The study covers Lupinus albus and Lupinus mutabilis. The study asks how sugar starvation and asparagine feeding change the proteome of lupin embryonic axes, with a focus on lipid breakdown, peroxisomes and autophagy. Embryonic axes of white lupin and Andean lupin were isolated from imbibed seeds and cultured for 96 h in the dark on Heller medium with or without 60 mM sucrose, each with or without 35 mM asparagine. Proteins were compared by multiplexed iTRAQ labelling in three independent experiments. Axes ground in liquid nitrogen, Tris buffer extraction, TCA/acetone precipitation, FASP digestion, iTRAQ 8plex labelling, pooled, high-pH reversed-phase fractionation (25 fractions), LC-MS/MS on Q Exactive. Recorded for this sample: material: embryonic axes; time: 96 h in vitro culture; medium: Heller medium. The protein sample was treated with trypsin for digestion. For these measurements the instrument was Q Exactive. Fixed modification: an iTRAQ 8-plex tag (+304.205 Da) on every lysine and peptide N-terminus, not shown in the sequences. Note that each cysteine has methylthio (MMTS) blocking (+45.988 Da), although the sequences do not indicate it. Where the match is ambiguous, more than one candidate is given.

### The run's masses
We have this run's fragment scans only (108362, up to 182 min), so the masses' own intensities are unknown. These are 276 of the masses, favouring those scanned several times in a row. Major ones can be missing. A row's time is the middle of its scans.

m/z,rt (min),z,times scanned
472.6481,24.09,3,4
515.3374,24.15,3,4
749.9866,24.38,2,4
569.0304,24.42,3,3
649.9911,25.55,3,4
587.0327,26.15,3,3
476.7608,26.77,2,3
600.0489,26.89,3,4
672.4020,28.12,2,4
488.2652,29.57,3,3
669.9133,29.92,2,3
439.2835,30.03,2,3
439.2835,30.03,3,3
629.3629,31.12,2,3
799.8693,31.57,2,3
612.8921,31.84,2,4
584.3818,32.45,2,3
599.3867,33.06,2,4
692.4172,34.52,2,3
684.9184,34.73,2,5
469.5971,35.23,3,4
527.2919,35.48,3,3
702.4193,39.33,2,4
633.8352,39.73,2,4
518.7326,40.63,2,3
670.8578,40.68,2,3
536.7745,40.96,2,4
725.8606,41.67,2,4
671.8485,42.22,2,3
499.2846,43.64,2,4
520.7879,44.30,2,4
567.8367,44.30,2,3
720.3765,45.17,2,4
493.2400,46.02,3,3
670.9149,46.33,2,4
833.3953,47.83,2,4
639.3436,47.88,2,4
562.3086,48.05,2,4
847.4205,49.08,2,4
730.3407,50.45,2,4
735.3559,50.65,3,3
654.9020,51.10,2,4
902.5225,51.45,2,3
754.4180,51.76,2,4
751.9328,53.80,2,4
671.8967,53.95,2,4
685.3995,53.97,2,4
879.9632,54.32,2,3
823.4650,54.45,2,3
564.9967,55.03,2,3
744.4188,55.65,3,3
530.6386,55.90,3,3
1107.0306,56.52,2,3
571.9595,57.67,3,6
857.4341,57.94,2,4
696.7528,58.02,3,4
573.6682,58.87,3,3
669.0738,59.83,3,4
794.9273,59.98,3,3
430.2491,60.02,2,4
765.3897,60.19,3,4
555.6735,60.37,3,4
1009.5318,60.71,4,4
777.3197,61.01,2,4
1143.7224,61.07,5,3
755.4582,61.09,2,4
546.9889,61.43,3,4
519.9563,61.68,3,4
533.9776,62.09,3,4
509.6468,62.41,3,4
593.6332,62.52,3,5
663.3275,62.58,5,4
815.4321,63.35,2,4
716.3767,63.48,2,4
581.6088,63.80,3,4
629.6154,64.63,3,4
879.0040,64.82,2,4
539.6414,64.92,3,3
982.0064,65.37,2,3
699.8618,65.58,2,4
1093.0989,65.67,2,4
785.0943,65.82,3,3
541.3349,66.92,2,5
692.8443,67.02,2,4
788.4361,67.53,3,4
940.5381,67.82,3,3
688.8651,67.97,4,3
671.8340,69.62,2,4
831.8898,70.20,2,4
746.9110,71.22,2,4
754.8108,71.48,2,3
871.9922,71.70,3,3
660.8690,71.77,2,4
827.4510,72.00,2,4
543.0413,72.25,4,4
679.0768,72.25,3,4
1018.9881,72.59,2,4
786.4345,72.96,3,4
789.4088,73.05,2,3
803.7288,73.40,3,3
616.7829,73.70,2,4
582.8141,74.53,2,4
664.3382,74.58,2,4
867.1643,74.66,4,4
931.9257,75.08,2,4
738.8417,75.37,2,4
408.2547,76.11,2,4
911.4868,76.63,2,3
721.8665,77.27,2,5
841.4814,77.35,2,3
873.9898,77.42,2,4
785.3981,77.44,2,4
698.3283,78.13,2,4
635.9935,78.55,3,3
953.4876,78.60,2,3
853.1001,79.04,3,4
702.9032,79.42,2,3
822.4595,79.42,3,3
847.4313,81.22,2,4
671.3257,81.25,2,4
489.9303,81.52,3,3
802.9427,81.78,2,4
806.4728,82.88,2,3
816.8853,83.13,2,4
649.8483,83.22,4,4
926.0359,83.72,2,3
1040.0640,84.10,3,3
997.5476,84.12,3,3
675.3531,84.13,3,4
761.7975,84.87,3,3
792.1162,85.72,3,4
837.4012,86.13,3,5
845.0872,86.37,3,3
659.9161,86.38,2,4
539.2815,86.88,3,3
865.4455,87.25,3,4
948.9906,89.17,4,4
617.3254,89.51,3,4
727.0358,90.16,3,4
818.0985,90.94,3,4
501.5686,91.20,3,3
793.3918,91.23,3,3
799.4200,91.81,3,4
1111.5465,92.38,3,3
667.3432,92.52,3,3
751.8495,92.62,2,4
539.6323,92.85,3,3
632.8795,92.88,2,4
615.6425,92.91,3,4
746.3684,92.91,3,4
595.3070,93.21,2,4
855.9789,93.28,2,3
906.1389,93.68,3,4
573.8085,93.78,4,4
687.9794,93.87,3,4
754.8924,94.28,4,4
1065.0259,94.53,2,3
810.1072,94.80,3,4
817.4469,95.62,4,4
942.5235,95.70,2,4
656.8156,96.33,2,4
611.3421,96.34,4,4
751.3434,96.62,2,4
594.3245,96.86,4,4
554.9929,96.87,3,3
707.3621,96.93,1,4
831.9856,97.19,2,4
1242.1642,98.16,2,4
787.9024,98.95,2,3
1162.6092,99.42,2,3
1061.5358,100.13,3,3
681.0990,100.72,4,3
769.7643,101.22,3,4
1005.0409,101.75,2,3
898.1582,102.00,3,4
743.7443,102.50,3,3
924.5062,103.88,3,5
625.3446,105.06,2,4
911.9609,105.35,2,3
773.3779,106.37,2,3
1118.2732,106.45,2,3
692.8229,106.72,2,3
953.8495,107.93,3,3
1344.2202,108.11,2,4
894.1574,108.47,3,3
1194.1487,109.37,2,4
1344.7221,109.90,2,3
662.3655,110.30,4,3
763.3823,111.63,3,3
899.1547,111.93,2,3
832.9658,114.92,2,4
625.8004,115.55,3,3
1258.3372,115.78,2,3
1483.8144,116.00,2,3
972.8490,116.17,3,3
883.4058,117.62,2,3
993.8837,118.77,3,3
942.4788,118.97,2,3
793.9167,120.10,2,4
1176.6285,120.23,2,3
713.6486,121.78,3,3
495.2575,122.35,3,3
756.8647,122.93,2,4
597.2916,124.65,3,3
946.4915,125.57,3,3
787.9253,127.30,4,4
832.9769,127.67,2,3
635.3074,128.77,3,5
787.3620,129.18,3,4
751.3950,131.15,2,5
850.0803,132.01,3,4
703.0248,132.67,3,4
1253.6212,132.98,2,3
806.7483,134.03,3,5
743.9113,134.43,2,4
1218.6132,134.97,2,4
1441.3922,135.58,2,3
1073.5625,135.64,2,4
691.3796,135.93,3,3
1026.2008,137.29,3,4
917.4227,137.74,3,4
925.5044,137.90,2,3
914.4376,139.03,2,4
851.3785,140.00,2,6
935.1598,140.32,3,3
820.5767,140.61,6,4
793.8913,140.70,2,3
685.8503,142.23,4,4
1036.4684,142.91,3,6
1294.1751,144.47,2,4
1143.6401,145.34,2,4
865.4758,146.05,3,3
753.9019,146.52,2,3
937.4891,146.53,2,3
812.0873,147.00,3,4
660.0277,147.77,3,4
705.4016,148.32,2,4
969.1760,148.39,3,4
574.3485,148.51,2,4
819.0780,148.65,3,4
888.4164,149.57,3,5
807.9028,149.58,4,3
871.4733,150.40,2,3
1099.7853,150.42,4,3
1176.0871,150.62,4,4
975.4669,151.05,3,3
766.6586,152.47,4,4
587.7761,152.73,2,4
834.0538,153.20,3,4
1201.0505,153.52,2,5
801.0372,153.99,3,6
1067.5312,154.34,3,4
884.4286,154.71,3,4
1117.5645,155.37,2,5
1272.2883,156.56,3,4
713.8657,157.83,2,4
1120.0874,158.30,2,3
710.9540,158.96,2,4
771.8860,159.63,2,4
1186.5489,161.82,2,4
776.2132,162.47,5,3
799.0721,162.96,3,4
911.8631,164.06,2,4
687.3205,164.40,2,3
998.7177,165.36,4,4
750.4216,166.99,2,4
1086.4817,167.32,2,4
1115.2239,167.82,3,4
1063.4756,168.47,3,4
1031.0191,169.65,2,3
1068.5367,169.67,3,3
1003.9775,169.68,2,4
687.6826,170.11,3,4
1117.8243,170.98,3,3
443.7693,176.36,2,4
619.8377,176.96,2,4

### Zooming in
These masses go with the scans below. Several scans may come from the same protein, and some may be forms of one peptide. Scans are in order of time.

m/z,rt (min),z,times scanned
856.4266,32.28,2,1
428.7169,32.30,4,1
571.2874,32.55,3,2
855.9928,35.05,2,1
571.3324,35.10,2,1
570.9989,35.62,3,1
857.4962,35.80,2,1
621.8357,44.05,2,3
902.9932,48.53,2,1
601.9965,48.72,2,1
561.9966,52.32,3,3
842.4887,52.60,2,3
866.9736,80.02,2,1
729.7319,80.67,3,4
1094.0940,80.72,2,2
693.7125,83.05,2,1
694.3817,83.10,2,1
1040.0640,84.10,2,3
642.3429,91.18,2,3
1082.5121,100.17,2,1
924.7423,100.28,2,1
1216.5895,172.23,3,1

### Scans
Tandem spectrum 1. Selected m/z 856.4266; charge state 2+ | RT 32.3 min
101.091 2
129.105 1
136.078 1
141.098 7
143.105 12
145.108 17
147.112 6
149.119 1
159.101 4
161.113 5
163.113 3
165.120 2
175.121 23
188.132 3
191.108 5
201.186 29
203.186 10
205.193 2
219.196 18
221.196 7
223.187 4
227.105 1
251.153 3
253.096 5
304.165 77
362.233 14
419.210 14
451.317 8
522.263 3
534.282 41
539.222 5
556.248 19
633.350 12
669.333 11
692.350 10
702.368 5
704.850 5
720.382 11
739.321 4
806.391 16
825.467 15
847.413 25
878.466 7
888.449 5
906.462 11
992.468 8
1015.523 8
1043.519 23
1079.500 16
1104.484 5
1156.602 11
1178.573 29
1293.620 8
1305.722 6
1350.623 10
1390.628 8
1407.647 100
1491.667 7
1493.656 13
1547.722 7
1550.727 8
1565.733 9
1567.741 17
Top hit: GGDVSWHIHDER, 99%
Protein: Aminomethyltransferase (Lalb_Chr18g0056491, A0A6A5P0W3, Lupinus albus)
Explained peaks:
- y1, 175.12
- y2, 304.17
- y4, 556.25
- y5, 669.33
- y6, 806.39
- y7, 992.47
- y8, 1079.50
- y9, 1178.57
- y11, 1350.62
- b1, 362.23
- b3, 534.28
- b4, 633.35
- b5, 720.38
- b6, 906.46
- b7, 1043.52
- b7^2, 522.26
- b8, 1156.60
- b10^2, 704.85
- y4-NH3, 539.22
- b5-H2O, 702.37
- b6-H2O, 888.45
- a6, 878.47
- a7, 1015.52
- parent-H2O^2, 847.41

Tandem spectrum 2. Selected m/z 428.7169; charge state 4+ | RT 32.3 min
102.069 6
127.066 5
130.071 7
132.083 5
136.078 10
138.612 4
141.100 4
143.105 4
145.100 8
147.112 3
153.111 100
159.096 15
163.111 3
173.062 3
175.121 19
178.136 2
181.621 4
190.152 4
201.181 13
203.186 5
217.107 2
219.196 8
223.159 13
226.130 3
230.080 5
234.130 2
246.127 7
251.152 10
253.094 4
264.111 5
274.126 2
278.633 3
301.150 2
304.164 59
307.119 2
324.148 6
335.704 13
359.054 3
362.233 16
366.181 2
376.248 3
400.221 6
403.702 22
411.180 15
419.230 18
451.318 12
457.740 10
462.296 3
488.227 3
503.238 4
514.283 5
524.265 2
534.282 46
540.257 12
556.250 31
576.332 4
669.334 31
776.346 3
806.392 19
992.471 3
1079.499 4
Same neutral mass as scan 1, at another charge and at about the same time. Shared peaks include scan 1's b3, y1, y2, y4, y5, y6, y7 and y8.
Top hit: GGDVSWHIHDER, 99%
Protein: Aminomethyltransferase (Lalb_Chr18g0056491, A0A6A5P0W3, Lupinus albus)
Explained peaks:
- y1, 175.12
- y2, 304.16
- y4, 556.25
- y5, 669.33
- y6, 806.39
- y6^2, 403.70
- y7, 992.47
- y8, 1079.50
- y8^2, 540.26
- b1, 362.23
- b3, 534.28
- y7-NH3^2, 488.23
- internal HI, 251.15
- internal HD, 253.09
- internal WH, 324.15
- internal IHD, 366.18
- internal SWH, 411.18
- internal HIHD, 503.24
- internal SWHI, 524.27

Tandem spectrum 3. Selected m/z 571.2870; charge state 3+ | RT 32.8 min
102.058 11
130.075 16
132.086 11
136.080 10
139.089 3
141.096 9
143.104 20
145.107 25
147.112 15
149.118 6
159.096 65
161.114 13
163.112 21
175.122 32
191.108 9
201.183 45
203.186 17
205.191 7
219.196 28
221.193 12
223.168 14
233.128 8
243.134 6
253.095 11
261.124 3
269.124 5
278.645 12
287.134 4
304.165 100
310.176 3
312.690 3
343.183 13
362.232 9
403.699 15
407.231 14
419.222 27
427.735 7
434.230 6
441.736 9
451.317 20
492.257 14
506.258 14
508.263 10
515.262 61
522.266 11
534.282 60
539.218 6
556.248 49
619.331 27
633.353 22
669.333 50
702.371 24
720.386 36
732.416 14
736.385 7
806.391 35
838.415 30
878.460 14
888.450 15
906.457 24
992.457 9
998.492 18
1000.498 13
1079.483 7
The same neutral mass as scan 1, in a different charge state. Recurring here: scan 1's b6, b7^2, y1, y2, y4, y5, y6 and y7.
Top hit: GGDVSWHIHDER, 99%
Protein: Aminomethyltransferase (Lalb_Chr18g0056491, A0A6A5P0W3, Lupinus albus)
Explained peaks:
- y1, 175.12
- y2, 304.17
- y4, 556.25
- y5, 669.33
- y6, 806.39
- y6^2, 403.70
- y7, 992.46
- b1, 362.23
- b3, 534.28
- b4, 633.35
- b5, 720.39
- b6, 906.46
- b7^2, 522.27
- y2-NH3, 287.13
- y4-NH3, 539.22
- b5-H2O, 702.37
- b6-H2O, 888.45
- internal HD, 253.10

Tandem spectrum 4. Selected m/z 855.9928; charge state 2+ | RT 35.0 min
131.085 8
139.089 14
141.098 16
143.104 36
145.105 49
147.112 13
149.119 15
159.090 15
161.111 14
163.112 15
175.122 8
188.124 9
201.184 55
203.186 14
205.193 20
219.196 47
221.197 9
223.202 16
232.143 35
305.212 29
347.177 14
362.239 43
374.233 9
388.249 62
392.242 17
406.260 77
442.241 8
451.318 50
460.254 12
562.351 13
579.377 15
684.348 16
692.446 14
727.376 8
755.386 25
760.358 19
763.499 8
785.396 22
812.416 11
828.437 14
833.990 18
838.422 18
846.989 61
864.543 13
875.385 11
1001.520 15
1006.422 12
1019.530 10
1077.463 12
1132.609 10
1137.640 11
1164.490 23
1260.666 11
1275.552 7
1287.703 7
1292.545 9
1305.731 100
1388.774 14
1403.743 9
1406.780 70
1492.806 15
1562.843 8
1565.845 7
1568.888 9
Top hit: TPAGSETALQK, 99%
Protein: Putative RNA recognition motif domain-containing protein (Lalb_Chr09g0325561, A0A6A4PZS0, Lupinus albus)
Explained peaks:
- y1, 451.32
- y2, 579.38
- y4, 763.50
- y5, 864.54
- y8, 1137.64
- y10, 1305.73
- b1, 406.26
- b8, 1019.53
- b9, 1132.61
- b10, 1260.67
- y2-NH3, 562.35
- b8-H2O, 1001.52
- parent-H2O^2, 846.99
- intact tag, 305.21

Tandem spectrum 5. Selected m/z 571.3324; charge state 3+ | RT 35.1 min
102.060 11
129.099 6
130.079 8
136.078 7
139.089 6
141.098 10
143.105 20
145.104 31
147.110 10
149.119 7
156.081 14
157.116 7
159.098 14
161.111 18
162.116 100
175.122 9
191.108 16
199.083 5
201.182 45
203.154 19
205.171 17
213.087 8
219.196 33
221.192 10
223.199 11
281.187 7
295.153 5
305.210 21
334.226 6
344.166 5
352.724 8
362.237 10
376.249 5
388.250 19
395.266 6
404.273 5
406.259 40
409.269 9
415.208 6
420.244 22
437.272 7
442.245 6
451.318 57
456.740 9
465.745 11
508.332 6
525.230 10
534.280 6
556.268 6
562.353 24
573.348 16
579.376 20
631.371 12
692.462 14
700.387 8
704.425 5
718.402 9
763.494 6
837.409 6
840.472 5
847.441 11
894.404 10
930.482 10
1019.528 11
Top hit: TPAGSETALQK isolated at M+1, 99%
Protein: Putative RNA recognition motif domain-containing protein (Lalb_Chr09g0325561, A0A6A4PZS0, Lupinus albus)
Explained peaks:
- y1, 451.32
- y2, 579.38
- y3, 692.46
- y4, 763.49
- b1, 406.26
- b4, 631.37
- b5, 718.40
- b6, 847.44
- b8, 1019.53
- y2-NH3, 562.35
- b5-H2O, 700.39
- b7-H2O, 930.48
- intact tag, 305.21

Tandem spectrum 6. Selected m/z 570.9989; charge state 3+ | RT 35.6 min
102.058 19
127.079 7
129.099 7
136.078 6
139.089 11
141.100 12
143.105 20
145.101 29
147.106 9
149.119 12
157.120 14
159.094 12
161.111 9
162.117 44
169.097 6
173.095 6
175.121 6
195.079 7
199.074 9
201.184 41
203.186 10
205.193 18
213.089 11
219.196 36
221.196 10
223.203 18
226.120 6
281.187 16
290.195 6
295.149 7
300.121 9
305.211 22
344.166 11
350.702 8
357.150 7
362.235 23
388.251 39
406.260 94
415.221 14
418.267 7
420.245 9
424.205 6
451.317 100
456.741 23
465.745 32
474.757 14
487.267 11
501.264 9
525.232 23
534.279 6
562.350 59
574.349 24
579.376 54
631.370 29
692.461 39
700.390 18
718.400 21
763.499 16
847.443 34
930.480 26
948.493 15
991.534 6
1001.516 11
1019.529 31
The same neutral mass as scan 4, at another charge. Recurring here: scan 4's b1, b8, y1, y2 and y4.
Top hit: TPAGSETALQK, 99%
Protein: Putative RNA recognition motif domain-containing protein (Lalb_Chr09g0325561, A0A6A4PZS0, Lupinus albus)
Explained peaks:
- y1, 451.32
- y2, 579.38
- y2^2, 290.20
- y3, 692.46
- y4, 763.50
- b1, 406.26
- b3, 574.35
- b4, 631.37
- b5, 718.40
- b6, 847.44
- b7, 948.49
- b8, 1019.53
- y2-NH3, 562.35
- b5-H2O, 700.39
- b7-H2O, 930.48
- b8-H2O, 1001.52
- a8, 991.53
- internal PA, 169.10
- internal PAG, 226.12
- internal ETAL, 415.22
- intact tag, 305.21

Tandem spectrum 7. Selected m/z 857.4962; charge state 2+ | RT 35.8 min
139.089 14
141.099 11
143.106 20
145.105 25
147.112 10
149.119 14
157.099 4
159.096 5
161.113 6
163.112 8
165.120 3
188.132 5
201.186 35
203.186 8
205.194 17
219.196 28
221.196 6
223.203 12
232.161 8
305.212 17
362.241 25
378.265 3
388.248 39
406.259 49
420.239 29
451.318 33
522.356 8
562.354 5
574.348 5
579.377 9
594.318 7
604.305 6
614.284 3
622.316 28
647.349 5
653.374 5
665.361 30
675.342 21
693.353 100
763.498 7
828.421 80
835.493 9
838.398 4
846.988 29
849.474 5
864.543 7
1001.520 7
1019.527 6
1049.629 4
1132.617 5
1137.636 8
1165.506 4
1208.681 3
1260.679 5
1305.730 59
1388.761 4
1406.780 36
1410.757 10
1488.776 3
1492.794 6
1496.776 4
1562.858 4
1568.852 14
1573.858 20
Top hit: TPAGSETALQK isolated at M+3, 99%
Protein: Putative RNA recognition motif domain-containing protein (Lalb_Chr09g0325561, A0A6A4PZS0, Lupinus albus)
Explained peaks:
- y1, 451.32
- y2, 579.38
- y4, 763.50
- y5, 864.54
- y8, 1137.64
- y9, 1208.68
- y10, 1305.73
- y10^2, 653.37
- b1, 406.26
- b3, 574.35
- b8, 1019.53
- b9, 1132.62
- b10, 1260.68
- y2-NH3, 562.35
- b8-H2O, 1001.52
- a1, 378.27
- parent-H2O^2, 846.99
- intact tag, 305.21

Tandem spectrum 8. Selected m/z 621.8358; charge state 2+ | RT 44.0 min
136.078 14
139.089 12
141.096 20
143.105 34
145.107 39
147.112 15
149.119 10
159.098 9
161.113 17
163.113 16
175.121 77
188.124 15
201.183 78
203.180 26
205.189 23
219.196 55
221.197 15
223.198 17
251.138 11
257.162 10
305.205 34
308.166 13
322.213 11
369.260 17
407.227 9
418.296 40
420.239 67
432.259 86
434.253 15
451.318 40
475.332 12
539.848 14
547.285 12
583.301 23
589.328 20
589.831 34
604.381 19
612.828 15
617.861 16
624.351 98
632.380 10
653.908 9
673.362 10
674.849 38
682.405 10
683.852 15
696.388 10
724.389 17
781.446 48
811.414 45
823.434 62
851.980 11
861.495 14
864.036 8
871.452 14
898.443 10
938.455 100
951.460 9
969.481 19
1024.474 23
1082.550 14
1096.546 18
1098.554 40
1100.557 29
Top hit: DYIDSAVR, 99%
Protein: KH type-2 domain-containing protein (LLUT_LOCUS8014, A0AAV1WC82, Lupinus luteus)
Explained peaks:
- y1, 175.12
- y4, 432.26
- y5, 547.29
- y7, 823.43
- b1, 420.24
- b2, 583.30
- b3, 696.39
- b4, 811.41
- b5, 898.44
- b6, 969.48
- y2-NH3, 257.16
- b6-H2O, 951.46
- parent-H2O^2, 612.83
- Y immonium, 136.08

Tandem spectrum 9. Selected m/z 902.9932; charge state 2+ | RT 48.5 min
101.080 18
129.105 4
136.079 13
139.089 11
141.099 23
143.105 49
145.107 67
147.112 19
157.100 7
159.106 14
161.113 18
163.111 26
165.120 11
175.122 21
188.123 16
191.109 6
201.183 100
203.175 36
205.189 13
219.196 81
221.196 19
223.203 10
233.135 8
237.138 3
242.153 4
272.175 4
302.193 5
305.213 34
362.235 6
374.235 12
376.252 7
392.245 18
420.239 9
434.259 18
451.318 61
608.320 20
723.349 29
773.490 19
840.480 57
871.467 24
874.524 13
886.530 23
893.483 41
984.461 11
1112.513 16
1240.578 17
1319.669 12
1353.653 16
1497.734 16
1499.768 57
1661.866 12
Top hit: STDDFNGAQLK isolated at M+1, 99%
Protein: Putative proteasome endopeptidase complex (Lalb_Chr18g0045781, A0A6A5P5G7, Lupinus albus)
Explained peaks:
- y1, 451.32
- b1, 392.25
- b3, 608.32
- b4, 723.35
- b6, 984.46
- b8, 1112.51
- b9, 1240.58
- b10, 1353.65
- parent-H2O^2, 893.48
- intact tag, 305.21

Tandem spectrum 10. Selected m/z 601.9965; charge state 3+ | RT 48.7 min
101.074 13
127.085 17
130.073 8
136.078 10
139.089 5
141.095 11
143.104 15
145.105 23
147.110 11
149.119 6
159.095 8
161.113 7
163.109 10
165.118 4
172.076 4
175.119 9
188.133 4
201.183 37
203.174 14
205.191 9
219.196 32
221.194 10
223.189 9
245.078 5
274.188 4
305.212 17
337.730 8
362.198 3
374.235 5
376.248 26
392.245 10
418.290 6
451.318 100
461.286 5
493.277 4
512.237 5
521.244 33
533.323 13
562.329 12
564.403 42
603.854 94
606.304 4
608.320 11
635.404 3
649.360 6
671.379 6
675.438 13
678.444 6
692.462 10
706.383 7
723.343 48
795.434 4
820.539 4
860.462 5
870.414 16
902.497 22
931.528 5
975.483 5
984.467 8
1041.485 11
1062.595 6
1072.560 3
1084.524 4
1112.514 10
Top hit: STDDFNGAQLK, 99%
Protein: Putative proteasome endopeptidase complex (Lalb_Chr18g0045781, A0A6A5P5G7, Lupinus albus)
Explained peaks:
- y1, 451.32
- y2, 564.40
- y3, 692.46
- b1, 392.25
- b3, 608.32
- b4, 723.34
- b5, 870.41
- b6, 984.47
- b7, 1041.49
- b8, 1112.51
- y3-NH3, 675.44
- a8, 1084.52
- intact tag, 305.21

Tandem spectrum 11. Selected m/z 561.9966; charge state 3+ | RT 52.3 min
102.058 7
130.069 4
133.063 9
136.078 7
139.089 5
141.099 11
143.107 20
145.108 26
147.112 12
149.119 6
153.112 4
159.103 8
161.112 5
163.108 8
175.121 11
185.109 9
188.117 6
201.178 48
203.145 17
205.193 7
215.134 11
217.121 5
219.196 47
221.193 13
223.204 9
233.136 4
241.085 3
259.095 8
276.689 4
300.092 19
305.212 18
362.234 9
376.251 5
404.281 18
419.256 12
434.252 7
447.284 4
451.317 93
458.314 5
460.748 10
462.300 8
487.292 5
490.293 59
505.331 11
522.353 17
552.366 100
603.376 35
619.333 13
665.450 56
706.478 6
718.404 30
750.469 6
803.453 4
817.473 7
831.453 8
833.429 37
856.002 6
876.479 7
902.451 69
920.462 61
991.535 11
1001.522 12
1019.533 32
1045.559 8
Top hit: GGAIDDSVITK, 99%
Protein: Aminomethyltransferase (Lalb_Chr18g0056491, A0A6A5P0W3, Lupinus albus)
Explained peaks:
- y1, 451.32
- y2, 552.37
- y2^2, 276.69
- y3, 665.45
- b1, 362.23
- b2, 419.26
- b3, 490.29
- b4, 603.38
- b5, 718.40
- b6, 833.43
- b7, 920.46
- b8, 1019.53
- b7-H2O, 902.45
- b8-H2O, 1001.52
- a3, 462.30
- a8, 991.54
- intact tag, 305.21

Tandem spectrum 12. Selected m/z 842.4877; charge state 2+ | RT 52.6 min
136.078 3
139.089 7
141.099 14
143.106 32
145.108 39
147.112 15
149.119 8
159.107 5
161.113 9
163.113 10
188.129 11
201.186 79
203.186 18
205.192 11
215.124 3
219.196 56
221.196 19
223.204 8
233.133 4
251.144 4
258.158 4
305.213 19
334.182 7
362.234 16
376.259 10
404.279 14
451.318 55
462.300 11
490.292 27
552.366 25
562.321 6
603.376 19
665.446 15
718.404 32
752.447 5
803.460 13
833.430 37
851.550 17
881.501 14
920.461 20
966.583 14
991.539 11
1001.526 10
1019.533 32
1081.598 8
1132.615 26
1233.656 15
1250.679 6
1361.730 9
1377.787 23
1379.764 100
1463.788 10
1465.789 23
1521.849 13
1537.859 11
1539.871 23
The same neutral mass as scan 11, in a different charge state and at about the same time. The peaks in common include scan 11's b4, b5, b6, b7, b8, y1, y2 and y3.
Top hit: GGAIDDSVITK, 99%
Protein: Aminomethyltransferase (Lalb_Chr18g0056491, A0A6A5P0W3, Lupinus albus)
Explained peaks:
- y1, 451.32
- y2, 552.37
- y3, 665.45
- y5, 851.55
- y6, 966.58
- y7, 1081.60
- b1, 362.23
- b3, 490.29
- b4, 603.38
- b5, 718.40
- b6, 833.43
- b7, 920.46
- b8, 1019.53
- b9, 1132.62
- b10, 1233.66
- b8-H2O, 1001.53
- a3, 462.30
- a8, 991.54
- intact tag, 305.21

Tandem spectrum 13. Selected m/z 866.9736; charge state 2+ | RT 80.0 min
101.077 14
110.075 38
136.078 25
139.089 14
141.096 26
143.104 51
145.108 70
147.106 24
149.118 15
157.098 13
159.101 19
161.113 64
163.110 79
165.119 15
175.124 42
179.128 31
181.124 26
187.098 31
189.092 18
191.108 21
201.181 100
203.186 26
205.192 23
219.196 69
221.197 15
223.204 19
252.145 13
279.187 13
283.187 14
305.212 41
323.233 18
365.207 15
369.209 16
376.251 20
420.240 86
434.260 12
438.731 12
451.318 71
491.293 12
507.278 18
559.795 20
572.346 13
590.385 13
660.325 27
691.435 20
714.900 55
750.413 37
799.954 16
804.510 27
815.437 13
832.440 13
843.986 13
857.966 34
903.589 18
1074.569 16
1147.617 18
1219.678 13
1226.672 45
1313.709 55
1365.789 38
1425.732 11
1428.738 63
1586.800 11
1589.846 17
Top hit: DSPVELEVGQSLR, 65%
Protein: Putative transcription factor interactor and regulator FHA-SMAD family (Lalb_Chr15g0088331, A0A6A5PFQ4, Lupinus albus), if the peptide is right
Explained peaks:
- y11, 1226.67
- y12, 1313.71
- b1, 420.24
- b2, 507.28
- b5, 832.44
- b7, 1074.57
- b11-NH3, 1428.74
- parent-H2O^2, 857.97
- intact tag, 305.21

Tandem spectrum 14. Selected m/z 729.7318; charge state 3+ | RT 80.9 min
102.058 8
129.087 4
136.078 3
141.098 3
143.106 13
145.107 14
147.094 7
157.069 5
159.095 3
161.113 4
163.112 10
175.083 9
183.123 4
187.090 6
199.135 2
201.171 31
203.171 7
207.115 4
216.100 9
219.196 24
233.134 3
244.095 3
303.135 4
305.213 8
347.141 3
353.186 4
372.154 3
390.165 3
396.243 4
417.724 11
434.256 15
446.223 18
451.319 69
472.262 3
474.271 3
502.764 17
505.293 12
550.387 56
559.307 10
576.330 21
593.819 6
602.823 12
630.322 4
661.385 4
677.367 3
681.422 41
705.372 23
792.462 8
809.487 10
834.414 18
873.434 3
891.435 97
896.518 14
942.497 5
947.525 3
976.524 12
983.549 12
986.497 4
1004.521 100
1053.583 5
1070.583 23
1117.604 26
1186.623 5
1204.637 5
Top hit: EAAEEGLISSSQMVK, 99%
Protein: MI domain-containing protein (LLUT_LOCUS7824, A0AAV1WCK8, Lupinus luteus)
Explained peaks:
- y1, 451.32
- y2, 550.39
- y3, 681.42
- y4, 809.49
- y5, 896.52
- y6, 983.55
- y7, 1070.58
- b1, 434.26
- b2, 505.29
- b3, 576.33
- b4, 705.37
- b5, 834.41
- b6, 891.44
- b7, 1004.52
- b8, 1117.60
- b9, 1204.64
- y4-NH3, 792.46
- b6-H2O, 873.43
- b9-H2O, 1186.62
- a7, 976.52
- internal SQ, 216.10
- internal SQM, 347.14
- internal SSSQ, 390.17
- intact tag, 305.21

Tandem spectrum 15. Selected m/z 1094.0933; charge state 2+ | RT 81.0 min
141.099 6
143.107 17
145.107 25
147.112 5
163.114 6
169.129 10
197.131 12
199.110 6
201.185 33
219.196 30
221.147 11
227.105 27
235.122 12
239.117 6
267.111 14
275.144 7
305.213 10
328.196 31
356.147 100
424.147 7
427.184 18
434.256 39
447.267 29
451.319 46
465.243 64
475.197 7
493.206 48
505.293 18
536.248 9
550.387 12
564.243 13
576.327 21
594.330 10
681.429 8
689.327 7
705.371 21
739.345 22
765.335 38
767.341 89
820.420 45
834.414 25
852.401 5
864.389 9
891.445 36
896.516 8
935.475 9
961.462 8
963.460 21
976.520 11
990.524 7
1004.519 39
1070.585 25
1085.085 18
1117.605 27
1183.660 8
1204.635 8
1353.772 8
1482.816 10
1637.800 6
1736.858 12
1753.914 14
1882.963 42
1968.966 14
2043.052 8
Same neutral mass as scan 14, in a different charge state and at about the same time. The peaks in common include scan 14's b7, b8, b9, y1, y2, y3, y5 and y7.
Top hit: EAAEEGLISSSQMVK, 99%
Protein: MI domain-containing protein (LLUT_LOCUS7824, A0AAV1WCK8, Lupinus luteus)
Explained peaks:
- y1, 451.32
- y2, 550.39
- y3, 681.43
- y5, 896.52
- y7, 1070.59
- y8, 1183.66
- y10, 1353.77
- y11, 1482.82
- y14, 1753.91
- b1, 434.26
- b2, 505.29
- b3, 576.33
- b4, 705.37
- b5, 834.41
- b6, 891.45
- b7, 1004.52
- b8, 1117.61
- b9, 1204.64
- b13, 1637.80
- b14, 1736.86
- a7, 976.52
- parent-H2O^2, 1085.09
- intact tag, 305.21

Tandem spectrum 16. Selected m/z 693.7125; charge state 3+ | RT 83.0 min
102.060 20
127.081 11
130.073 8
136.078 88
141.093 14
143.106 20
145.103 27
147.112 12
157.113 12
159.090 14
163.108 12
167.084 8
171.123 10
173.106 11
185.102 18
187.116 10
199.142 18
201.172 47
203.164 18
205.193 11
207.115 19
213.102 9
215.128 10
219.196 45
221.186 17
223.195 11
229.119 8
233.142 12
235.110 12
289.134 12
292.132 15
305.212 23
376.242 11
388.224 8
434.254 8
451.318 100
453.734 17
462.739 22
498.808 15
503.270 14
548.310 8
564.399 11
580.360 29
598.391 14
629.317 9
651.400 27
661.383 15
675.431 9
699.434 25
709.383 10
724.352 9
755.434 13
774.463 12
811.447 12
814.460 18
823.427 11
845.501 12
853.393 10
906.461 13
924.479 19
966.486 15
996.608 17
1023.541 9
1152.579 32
Top hit: FQENTVELYAEK, 99%
Protein: KH type-2 domain-containing protein (LLUT_LOCUS8014, A0AAV1WC82, Lupinus luteus)
Explained peaks:
- y1, 451.32
- y2, 580.36
- y3, 651.40
- y4, 814.46
- b3, 709.38
- b4, 823.43
- b5, 924.48
- b6, 1023.54
- b7, 1152.58
- b5-H2O, 906.46
- Y immonium, 136.08
- intact tag, 305.21

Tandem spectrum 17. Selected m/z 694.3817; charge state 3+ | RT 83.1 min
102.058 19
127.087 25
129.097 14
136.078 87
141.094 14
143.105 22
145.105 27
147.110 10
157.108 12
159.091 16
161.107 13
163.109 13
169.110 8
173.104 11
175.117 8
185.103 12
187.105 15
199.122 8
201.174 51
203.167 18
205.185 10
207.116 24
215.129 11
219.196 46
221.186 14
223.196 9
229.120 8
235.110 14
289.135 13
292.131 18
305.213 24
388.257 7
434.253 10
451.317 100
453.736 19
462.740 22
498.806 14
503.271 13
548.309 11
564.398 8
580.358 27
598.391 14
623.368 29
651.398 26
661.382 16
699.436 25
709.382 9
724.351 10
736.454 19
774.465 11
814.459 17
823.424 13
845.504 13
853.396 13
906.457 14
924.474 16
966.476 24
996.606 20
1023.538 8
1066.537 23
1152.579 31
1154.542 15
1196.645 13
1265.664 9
Top hit: FQENTVELYAEK isolated at M+2, 99%
Protein: KH type-2 domain-containing protein (LLUT_LOCUS8014, A0AAV1WC82, Lupinus luteus)
Explained peaks:
- y1, 451.32
- y2, 580.36
- y3, 651.40
- y4, 814.46
- b3, 709.38
- b4, 823.42
- b5, 924.47
- b6, 1023.54
- b7, 1152.58
- b8, 1265.66
- b5-H2O, 906.46
- intact tag, 305.21

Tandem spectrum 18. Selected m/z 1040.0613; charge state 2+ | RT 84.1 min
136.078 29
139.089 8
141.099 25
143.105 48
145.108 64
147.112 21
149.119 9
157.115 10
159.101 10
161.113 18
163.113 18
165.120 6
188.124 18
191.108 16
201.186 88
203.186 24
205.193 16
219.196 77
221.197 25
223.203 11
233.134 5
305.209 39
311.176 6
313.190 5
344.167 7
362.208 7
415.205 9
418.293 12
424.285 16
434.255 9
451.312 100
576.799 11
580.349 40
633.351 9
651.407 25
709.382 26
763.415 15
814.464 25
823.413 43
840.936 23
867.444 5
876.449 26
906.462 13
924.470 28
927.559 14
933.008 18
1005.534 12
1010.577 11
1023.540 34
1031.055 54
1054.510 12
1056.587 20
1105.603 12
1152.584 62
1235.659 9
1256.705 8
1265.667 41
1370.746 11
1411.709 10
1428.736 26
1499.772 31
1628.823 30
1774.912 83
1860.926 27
Same neutral mass as scan 16, at another charge. Recurring here: that scan's b3, b4, b5, b6, b7, y1, y3 and y4.
Top hit: FQENTVELYAEK, 99%
Protein: KH type-2 domain-containing protein (LLUT_LOCUS8014, A0AAV1WC82, Lupinus luteus)
Explained peaks:
- y1, 451.31
- y3, 651.41
- y4, 814.46
- y5, 927.56
- y6, 1056.59
- y8, 1256.71
- y9, 1370.75
- b2, 580.35
- b3, 709.38
- b4, 823.41
- b5, 924.47
- b6, 1023.54
- b7, 1152.58
- b8, 1265.67
- b9, 1428.74
- b10, 1499.77
- b11, 1628.82
- b5-H2O, 906.46
- b6-H2O, 1005.53
- b9-NH3, 1411.71
- a1, 424.29
- parent-H2O^2, 1031.06
- Y immonium, 136.08

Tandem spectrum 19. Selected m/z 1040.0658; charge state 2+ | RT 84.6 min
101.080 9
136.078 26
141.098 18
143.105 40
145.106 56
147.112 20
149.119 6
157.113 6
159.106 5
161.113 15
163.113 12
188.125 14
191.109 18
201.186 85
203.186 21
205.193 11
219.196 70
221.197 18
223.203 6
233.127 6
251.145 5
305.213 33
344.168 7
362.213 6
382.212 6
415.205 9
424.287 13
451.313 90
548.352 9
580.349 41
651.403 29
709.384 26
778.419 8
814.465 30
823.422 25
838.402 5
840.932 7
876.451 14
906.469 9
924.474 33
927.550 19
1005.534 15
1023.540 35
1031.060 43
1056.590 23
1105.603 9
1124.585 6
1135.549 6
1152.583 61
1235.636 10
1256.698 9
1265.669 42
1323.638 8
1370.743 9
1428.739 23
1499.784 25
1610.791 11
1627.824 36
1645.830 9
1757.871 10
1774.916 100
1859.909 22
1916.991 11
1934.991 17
Same neutral mass as scan 16, in a different charge state, but 2 min later. The peaks in common include scan 16's b3, b4, b5, b6, b7, y1, y3 and y4.
Top hit: FQENTVELYAEK, 99%
Protein: KH type-2 domain-containing protein (LLUT_LOCUS8014, A0AAV1WC82, Lupinus luteus)
Explained peaks:
- y1, 451.31
- y3, 651.40
- y4, 814.47
- y5, 927.55
- y6, 1056.59
- y8, 1256.70
- y9, 1370.74
- y11, 1627.82
- b2, 580.35
- b3, 709.38
- b4, 823.42
- b5, 924.47
- b6, 1023.54
- b7, 1152.58
- b8, 1265.67
- b9, 1428.74
- b10, 1499.78
- b5-H2O, 906.47
- b6-H2O, 1005.53
- b7-NH3, 1135.55
- b11-H2O, 1610.79
- a1, 424.29
- a7, 1124.59
- parent-H2O^2, 1031.06
- Y immonium, 136.08
- intact tag, 305.21

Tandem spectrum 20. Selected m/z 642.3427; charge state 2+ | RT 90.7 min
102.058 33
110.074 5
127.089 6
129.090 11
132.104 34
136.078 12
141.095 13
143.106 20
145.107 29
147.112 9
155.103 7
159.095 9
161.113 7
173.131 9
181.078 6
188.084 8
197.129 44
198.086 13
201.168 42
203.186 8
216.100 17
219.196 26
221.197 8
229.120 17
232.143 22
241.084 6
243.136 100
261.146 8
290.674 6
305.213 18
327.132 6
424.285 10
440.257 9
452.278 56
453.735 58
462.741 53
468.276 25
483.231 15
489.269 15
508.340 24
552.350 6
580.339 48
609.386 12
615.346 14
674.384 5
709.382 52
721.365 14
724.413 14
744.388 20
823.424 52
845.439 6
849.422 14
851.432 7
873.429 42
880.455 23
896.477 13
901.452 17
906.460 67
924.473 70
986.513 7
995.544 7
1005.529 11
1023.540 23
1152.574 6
Compared with scan 18, this peptide measures about 795.44 Da lighter. Shared peaks include that scan's b2, b3, b4, b5, b6 and b7. Moved by the same mass: that scan's y6 to 261.15 (y2 here).
Top hit: FQENTVEL, 99%
Protein: KH type-2 domain-containing protein (LLUT_LOCUS8014, A0AAV1WC82, Lupinus luteus)
Explained peaks:
- y2, 261.15
- b1, 452.28
- b2, 580.34
- b3, 709.38
- b4, 823.42
- b5, 924.47
- b6, 1023.54
- b7, 1152.57
- y2-H2O, 243.14
- b5-H2O, 906.46
- b6-H2O, 1005.53
- a1, 424.29
- a2, 552.35
- a5, 896.48
- a6, 995.54
- intact tag, 305.21

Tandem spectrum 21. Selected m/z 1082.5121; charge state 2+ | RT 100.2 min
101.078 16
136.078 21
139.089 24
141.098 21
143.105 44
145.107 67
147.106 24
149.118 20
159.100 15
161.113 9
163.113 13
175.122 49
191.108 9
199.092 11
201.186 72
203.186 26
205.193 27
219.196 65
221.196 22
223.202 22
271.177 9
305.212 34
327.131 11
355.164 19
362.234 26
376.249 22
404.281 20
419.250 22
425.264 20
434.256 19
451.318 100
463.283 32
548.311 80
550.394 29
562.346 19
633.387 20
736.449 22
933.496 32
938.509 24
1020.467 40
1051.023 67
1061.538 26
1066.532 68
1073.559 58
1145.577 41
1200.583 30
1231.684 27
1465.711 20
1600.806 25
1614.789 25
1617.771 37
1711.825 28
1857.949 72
Top hit: not identified

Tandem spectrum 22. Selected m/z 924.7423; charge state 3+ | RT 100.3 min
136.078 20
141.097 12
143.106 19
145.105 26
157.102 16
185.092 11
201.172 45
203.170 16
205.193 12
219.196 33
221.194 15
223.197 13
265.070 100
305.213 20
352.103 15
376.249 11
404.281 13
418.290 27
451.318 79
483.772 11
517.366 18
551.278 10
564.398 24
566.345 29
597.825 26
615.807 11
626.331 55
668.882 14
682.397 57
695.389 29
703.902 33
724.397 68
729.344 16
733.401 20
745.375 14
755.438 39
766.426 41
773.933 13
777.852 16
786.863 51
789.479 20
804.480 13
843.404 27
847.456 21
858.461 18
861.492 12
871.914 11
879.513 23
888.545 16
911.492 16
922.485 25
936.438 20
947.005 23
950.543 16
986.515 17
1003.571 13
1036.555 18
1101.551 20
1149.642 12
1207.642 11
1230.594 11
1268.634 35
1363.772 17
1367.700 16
Top hit: SHSEIQDEGGDNIGEVTSGGFSPC, 90%
Protein: Aminomethyltransferase (Lalb_Chr18g0056491, A0A6A5P0W3, Lupinus albus)
Explained peaks:
- y2, 265.07
- y3, 352.10
- b4, 745.38
- b5, 858.46
- b6, 986.52
- b7, 1101.55
- b7^2, 551.28
- b8, 1230.59
- b8^2, 615.81
- intact tag, 305.21

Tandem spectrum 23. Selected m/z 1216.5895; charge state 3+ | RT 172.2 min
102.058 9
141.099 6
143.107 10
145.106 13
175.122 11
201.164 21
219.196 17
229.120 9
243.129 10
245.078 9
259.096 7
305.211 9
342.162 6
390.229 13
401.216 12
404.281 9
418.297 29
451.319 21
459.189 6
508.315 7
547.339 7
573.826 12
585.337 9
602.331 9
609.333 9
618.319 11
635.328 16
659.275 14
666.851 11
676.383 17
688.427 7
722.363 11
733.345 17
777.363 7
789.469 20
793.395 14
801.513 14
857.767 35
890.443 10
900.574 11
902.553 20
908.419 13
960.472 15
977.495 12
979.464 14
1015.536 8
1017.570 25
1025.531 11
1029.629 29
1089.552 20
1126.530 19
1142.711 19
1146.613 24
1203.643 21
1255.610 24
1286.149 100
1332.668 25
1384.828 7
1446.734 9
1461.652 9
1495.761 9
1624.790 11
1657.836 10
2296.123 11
Top hit: LVGNIVEILEM(ox)NPEDEAEEDGANIDLDSQR, 85%
Protein: Putative proteasome endopeptidase complex (Lalb_Chr18g0045781, A0A6A5P5G7, Lupinus albus)
Explained peaks:
- y1, 175.12
- y5, 618.32
- y6, 733.35
- y8, 960.47
- y13, 1461.65
- b1, 418.30
- b4, 688.43
- b5, 801.51
- b6, 900.57
- b7, 1029.63
- b8, 1142.71
- b10, 1384.83
- intact tag, 305.21

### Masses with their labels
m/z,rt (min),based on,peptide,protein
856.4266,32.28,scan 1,GGDVSWHIHDER,Aminomethyltransferase (A0A6A5P0W3)
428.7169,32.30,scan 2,GGDVSWHIHDER,Aminomethyltransferase (A0A6A5P0W3)
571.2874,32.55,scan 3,GGDVSWHIHDER,Aminomethyltransferase (A0A6A5P0W3)
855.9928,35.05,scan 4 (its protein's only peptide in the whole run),TPAGSETALQK,Putative RNA recognition motif domain-containing protein (A0A6A4PZS0) (rests on one peptide)
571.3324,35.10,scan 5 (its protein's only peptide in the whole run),TPAGSETALQK isolated at M+1,Putative RNA recognition motif domain-containing protein (A0A6A4PZS0) (rests on one peptide)
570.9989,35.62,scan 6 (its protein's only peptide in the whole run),TPAGSETALQK,Putative RNA recognition motif domain-containing protein (A0A6A4PZS0) (rests on one peptide)
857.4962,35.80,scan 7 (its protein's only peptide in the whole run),TPAGSETALQK isolated at M+3,Putative RNA recognition motif domain-containing protein (A0A6A4PZS0) (rests on one peptide)
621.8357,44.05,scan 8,DYIDSAVR,KH type-2 domain-containing protein (A0AAV1WC82)
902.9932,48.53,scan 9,STDDFNGAQLK isolated at M+1,Putative proteasome endopeptidase complex (A0A6A5P5G7)
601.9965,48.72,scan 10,STDDFNGAQLK,Putative proteasome endopeptidase complex (A0A6A5P5G7)
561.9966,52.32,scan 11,GGAIDDSVITK,Aminomethyltransferase (A0A6A5P0W3)
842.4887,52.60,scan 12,GGAIDDSVITK,Aminomethyltransferase (A0A6A5P0W3)
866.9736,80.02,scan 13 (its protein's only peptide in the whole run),DSPVELEVGQSLR (uncertain),"Putative transcription factor interactor and regulator FHA-SMAD family (A0A6A5PFQ4), if the peptide is right (rests on one peptide)"
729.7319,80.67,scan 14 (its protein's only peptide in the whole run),EAAEEGLISSSQMVK,MI domain-containing protein (A0AAV1WCK8) (rests on one peptide)
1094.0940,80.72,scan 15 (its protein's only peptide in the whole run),EAAEEGLISSSQMVK,MI domain-containing protein (A0AAV1WCK8) (rests on one peptide)
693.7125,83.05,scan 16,FQENTVELYAEK,KH type-2 domain-containing protein (A0AAV1WC82)
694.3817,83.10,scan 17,FQENTVELYAEK isolated at M+2,KH type-2 domain-containing protein (A0AAV1WC82)
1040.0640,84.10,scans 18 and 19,FQENTVELYAEK,KH type-2 domain-containing protein (A0AAV1WC82)
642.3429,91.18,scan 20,FQENTVEL,KH type-2 domain-containing protein (A0AAV1WC82)
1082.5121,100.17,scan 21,unknown,-
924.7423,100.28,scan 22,SHSEIQDEGGDNIGEVTSGGFSPC,Aminomethyltransferase (A0A6A5P0W3)
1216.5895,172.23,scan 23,LVGNIVEILEM(ox)NPEDEAEEDGANIDLDSQR,Putative proteasome endopeptidase complex (A0A6A5P5G7)

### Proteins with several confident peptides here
- Scans 1, 2, 3, 11, 12 and 22: 3 peptides of Aminomethyltransferase (Lalb_Chr18g0056491, A0A6A5P0W3, Lupinus albus). These scans cover residues 126-136, 169-180 and 336-359 of its 406 residues.
- Scans 8, 16, 17, 18, 19 and 20: 3 peptides of KH type-2 domain-containing protein (LLUT_LOCUS8014, A0AAV1WC82, Lupinus luteus). These scans cover residues 81-92 and 168-175 of its 237 residues.
- Scans 9, 10 and 23: 2 peptides of Putative proteasome endopeptidase complex (Lalb_Chr18g0045781, A0A6A5P5G7, Lupinus albus). These scans cover residues 72-101 and 371-381 of its 423 residues.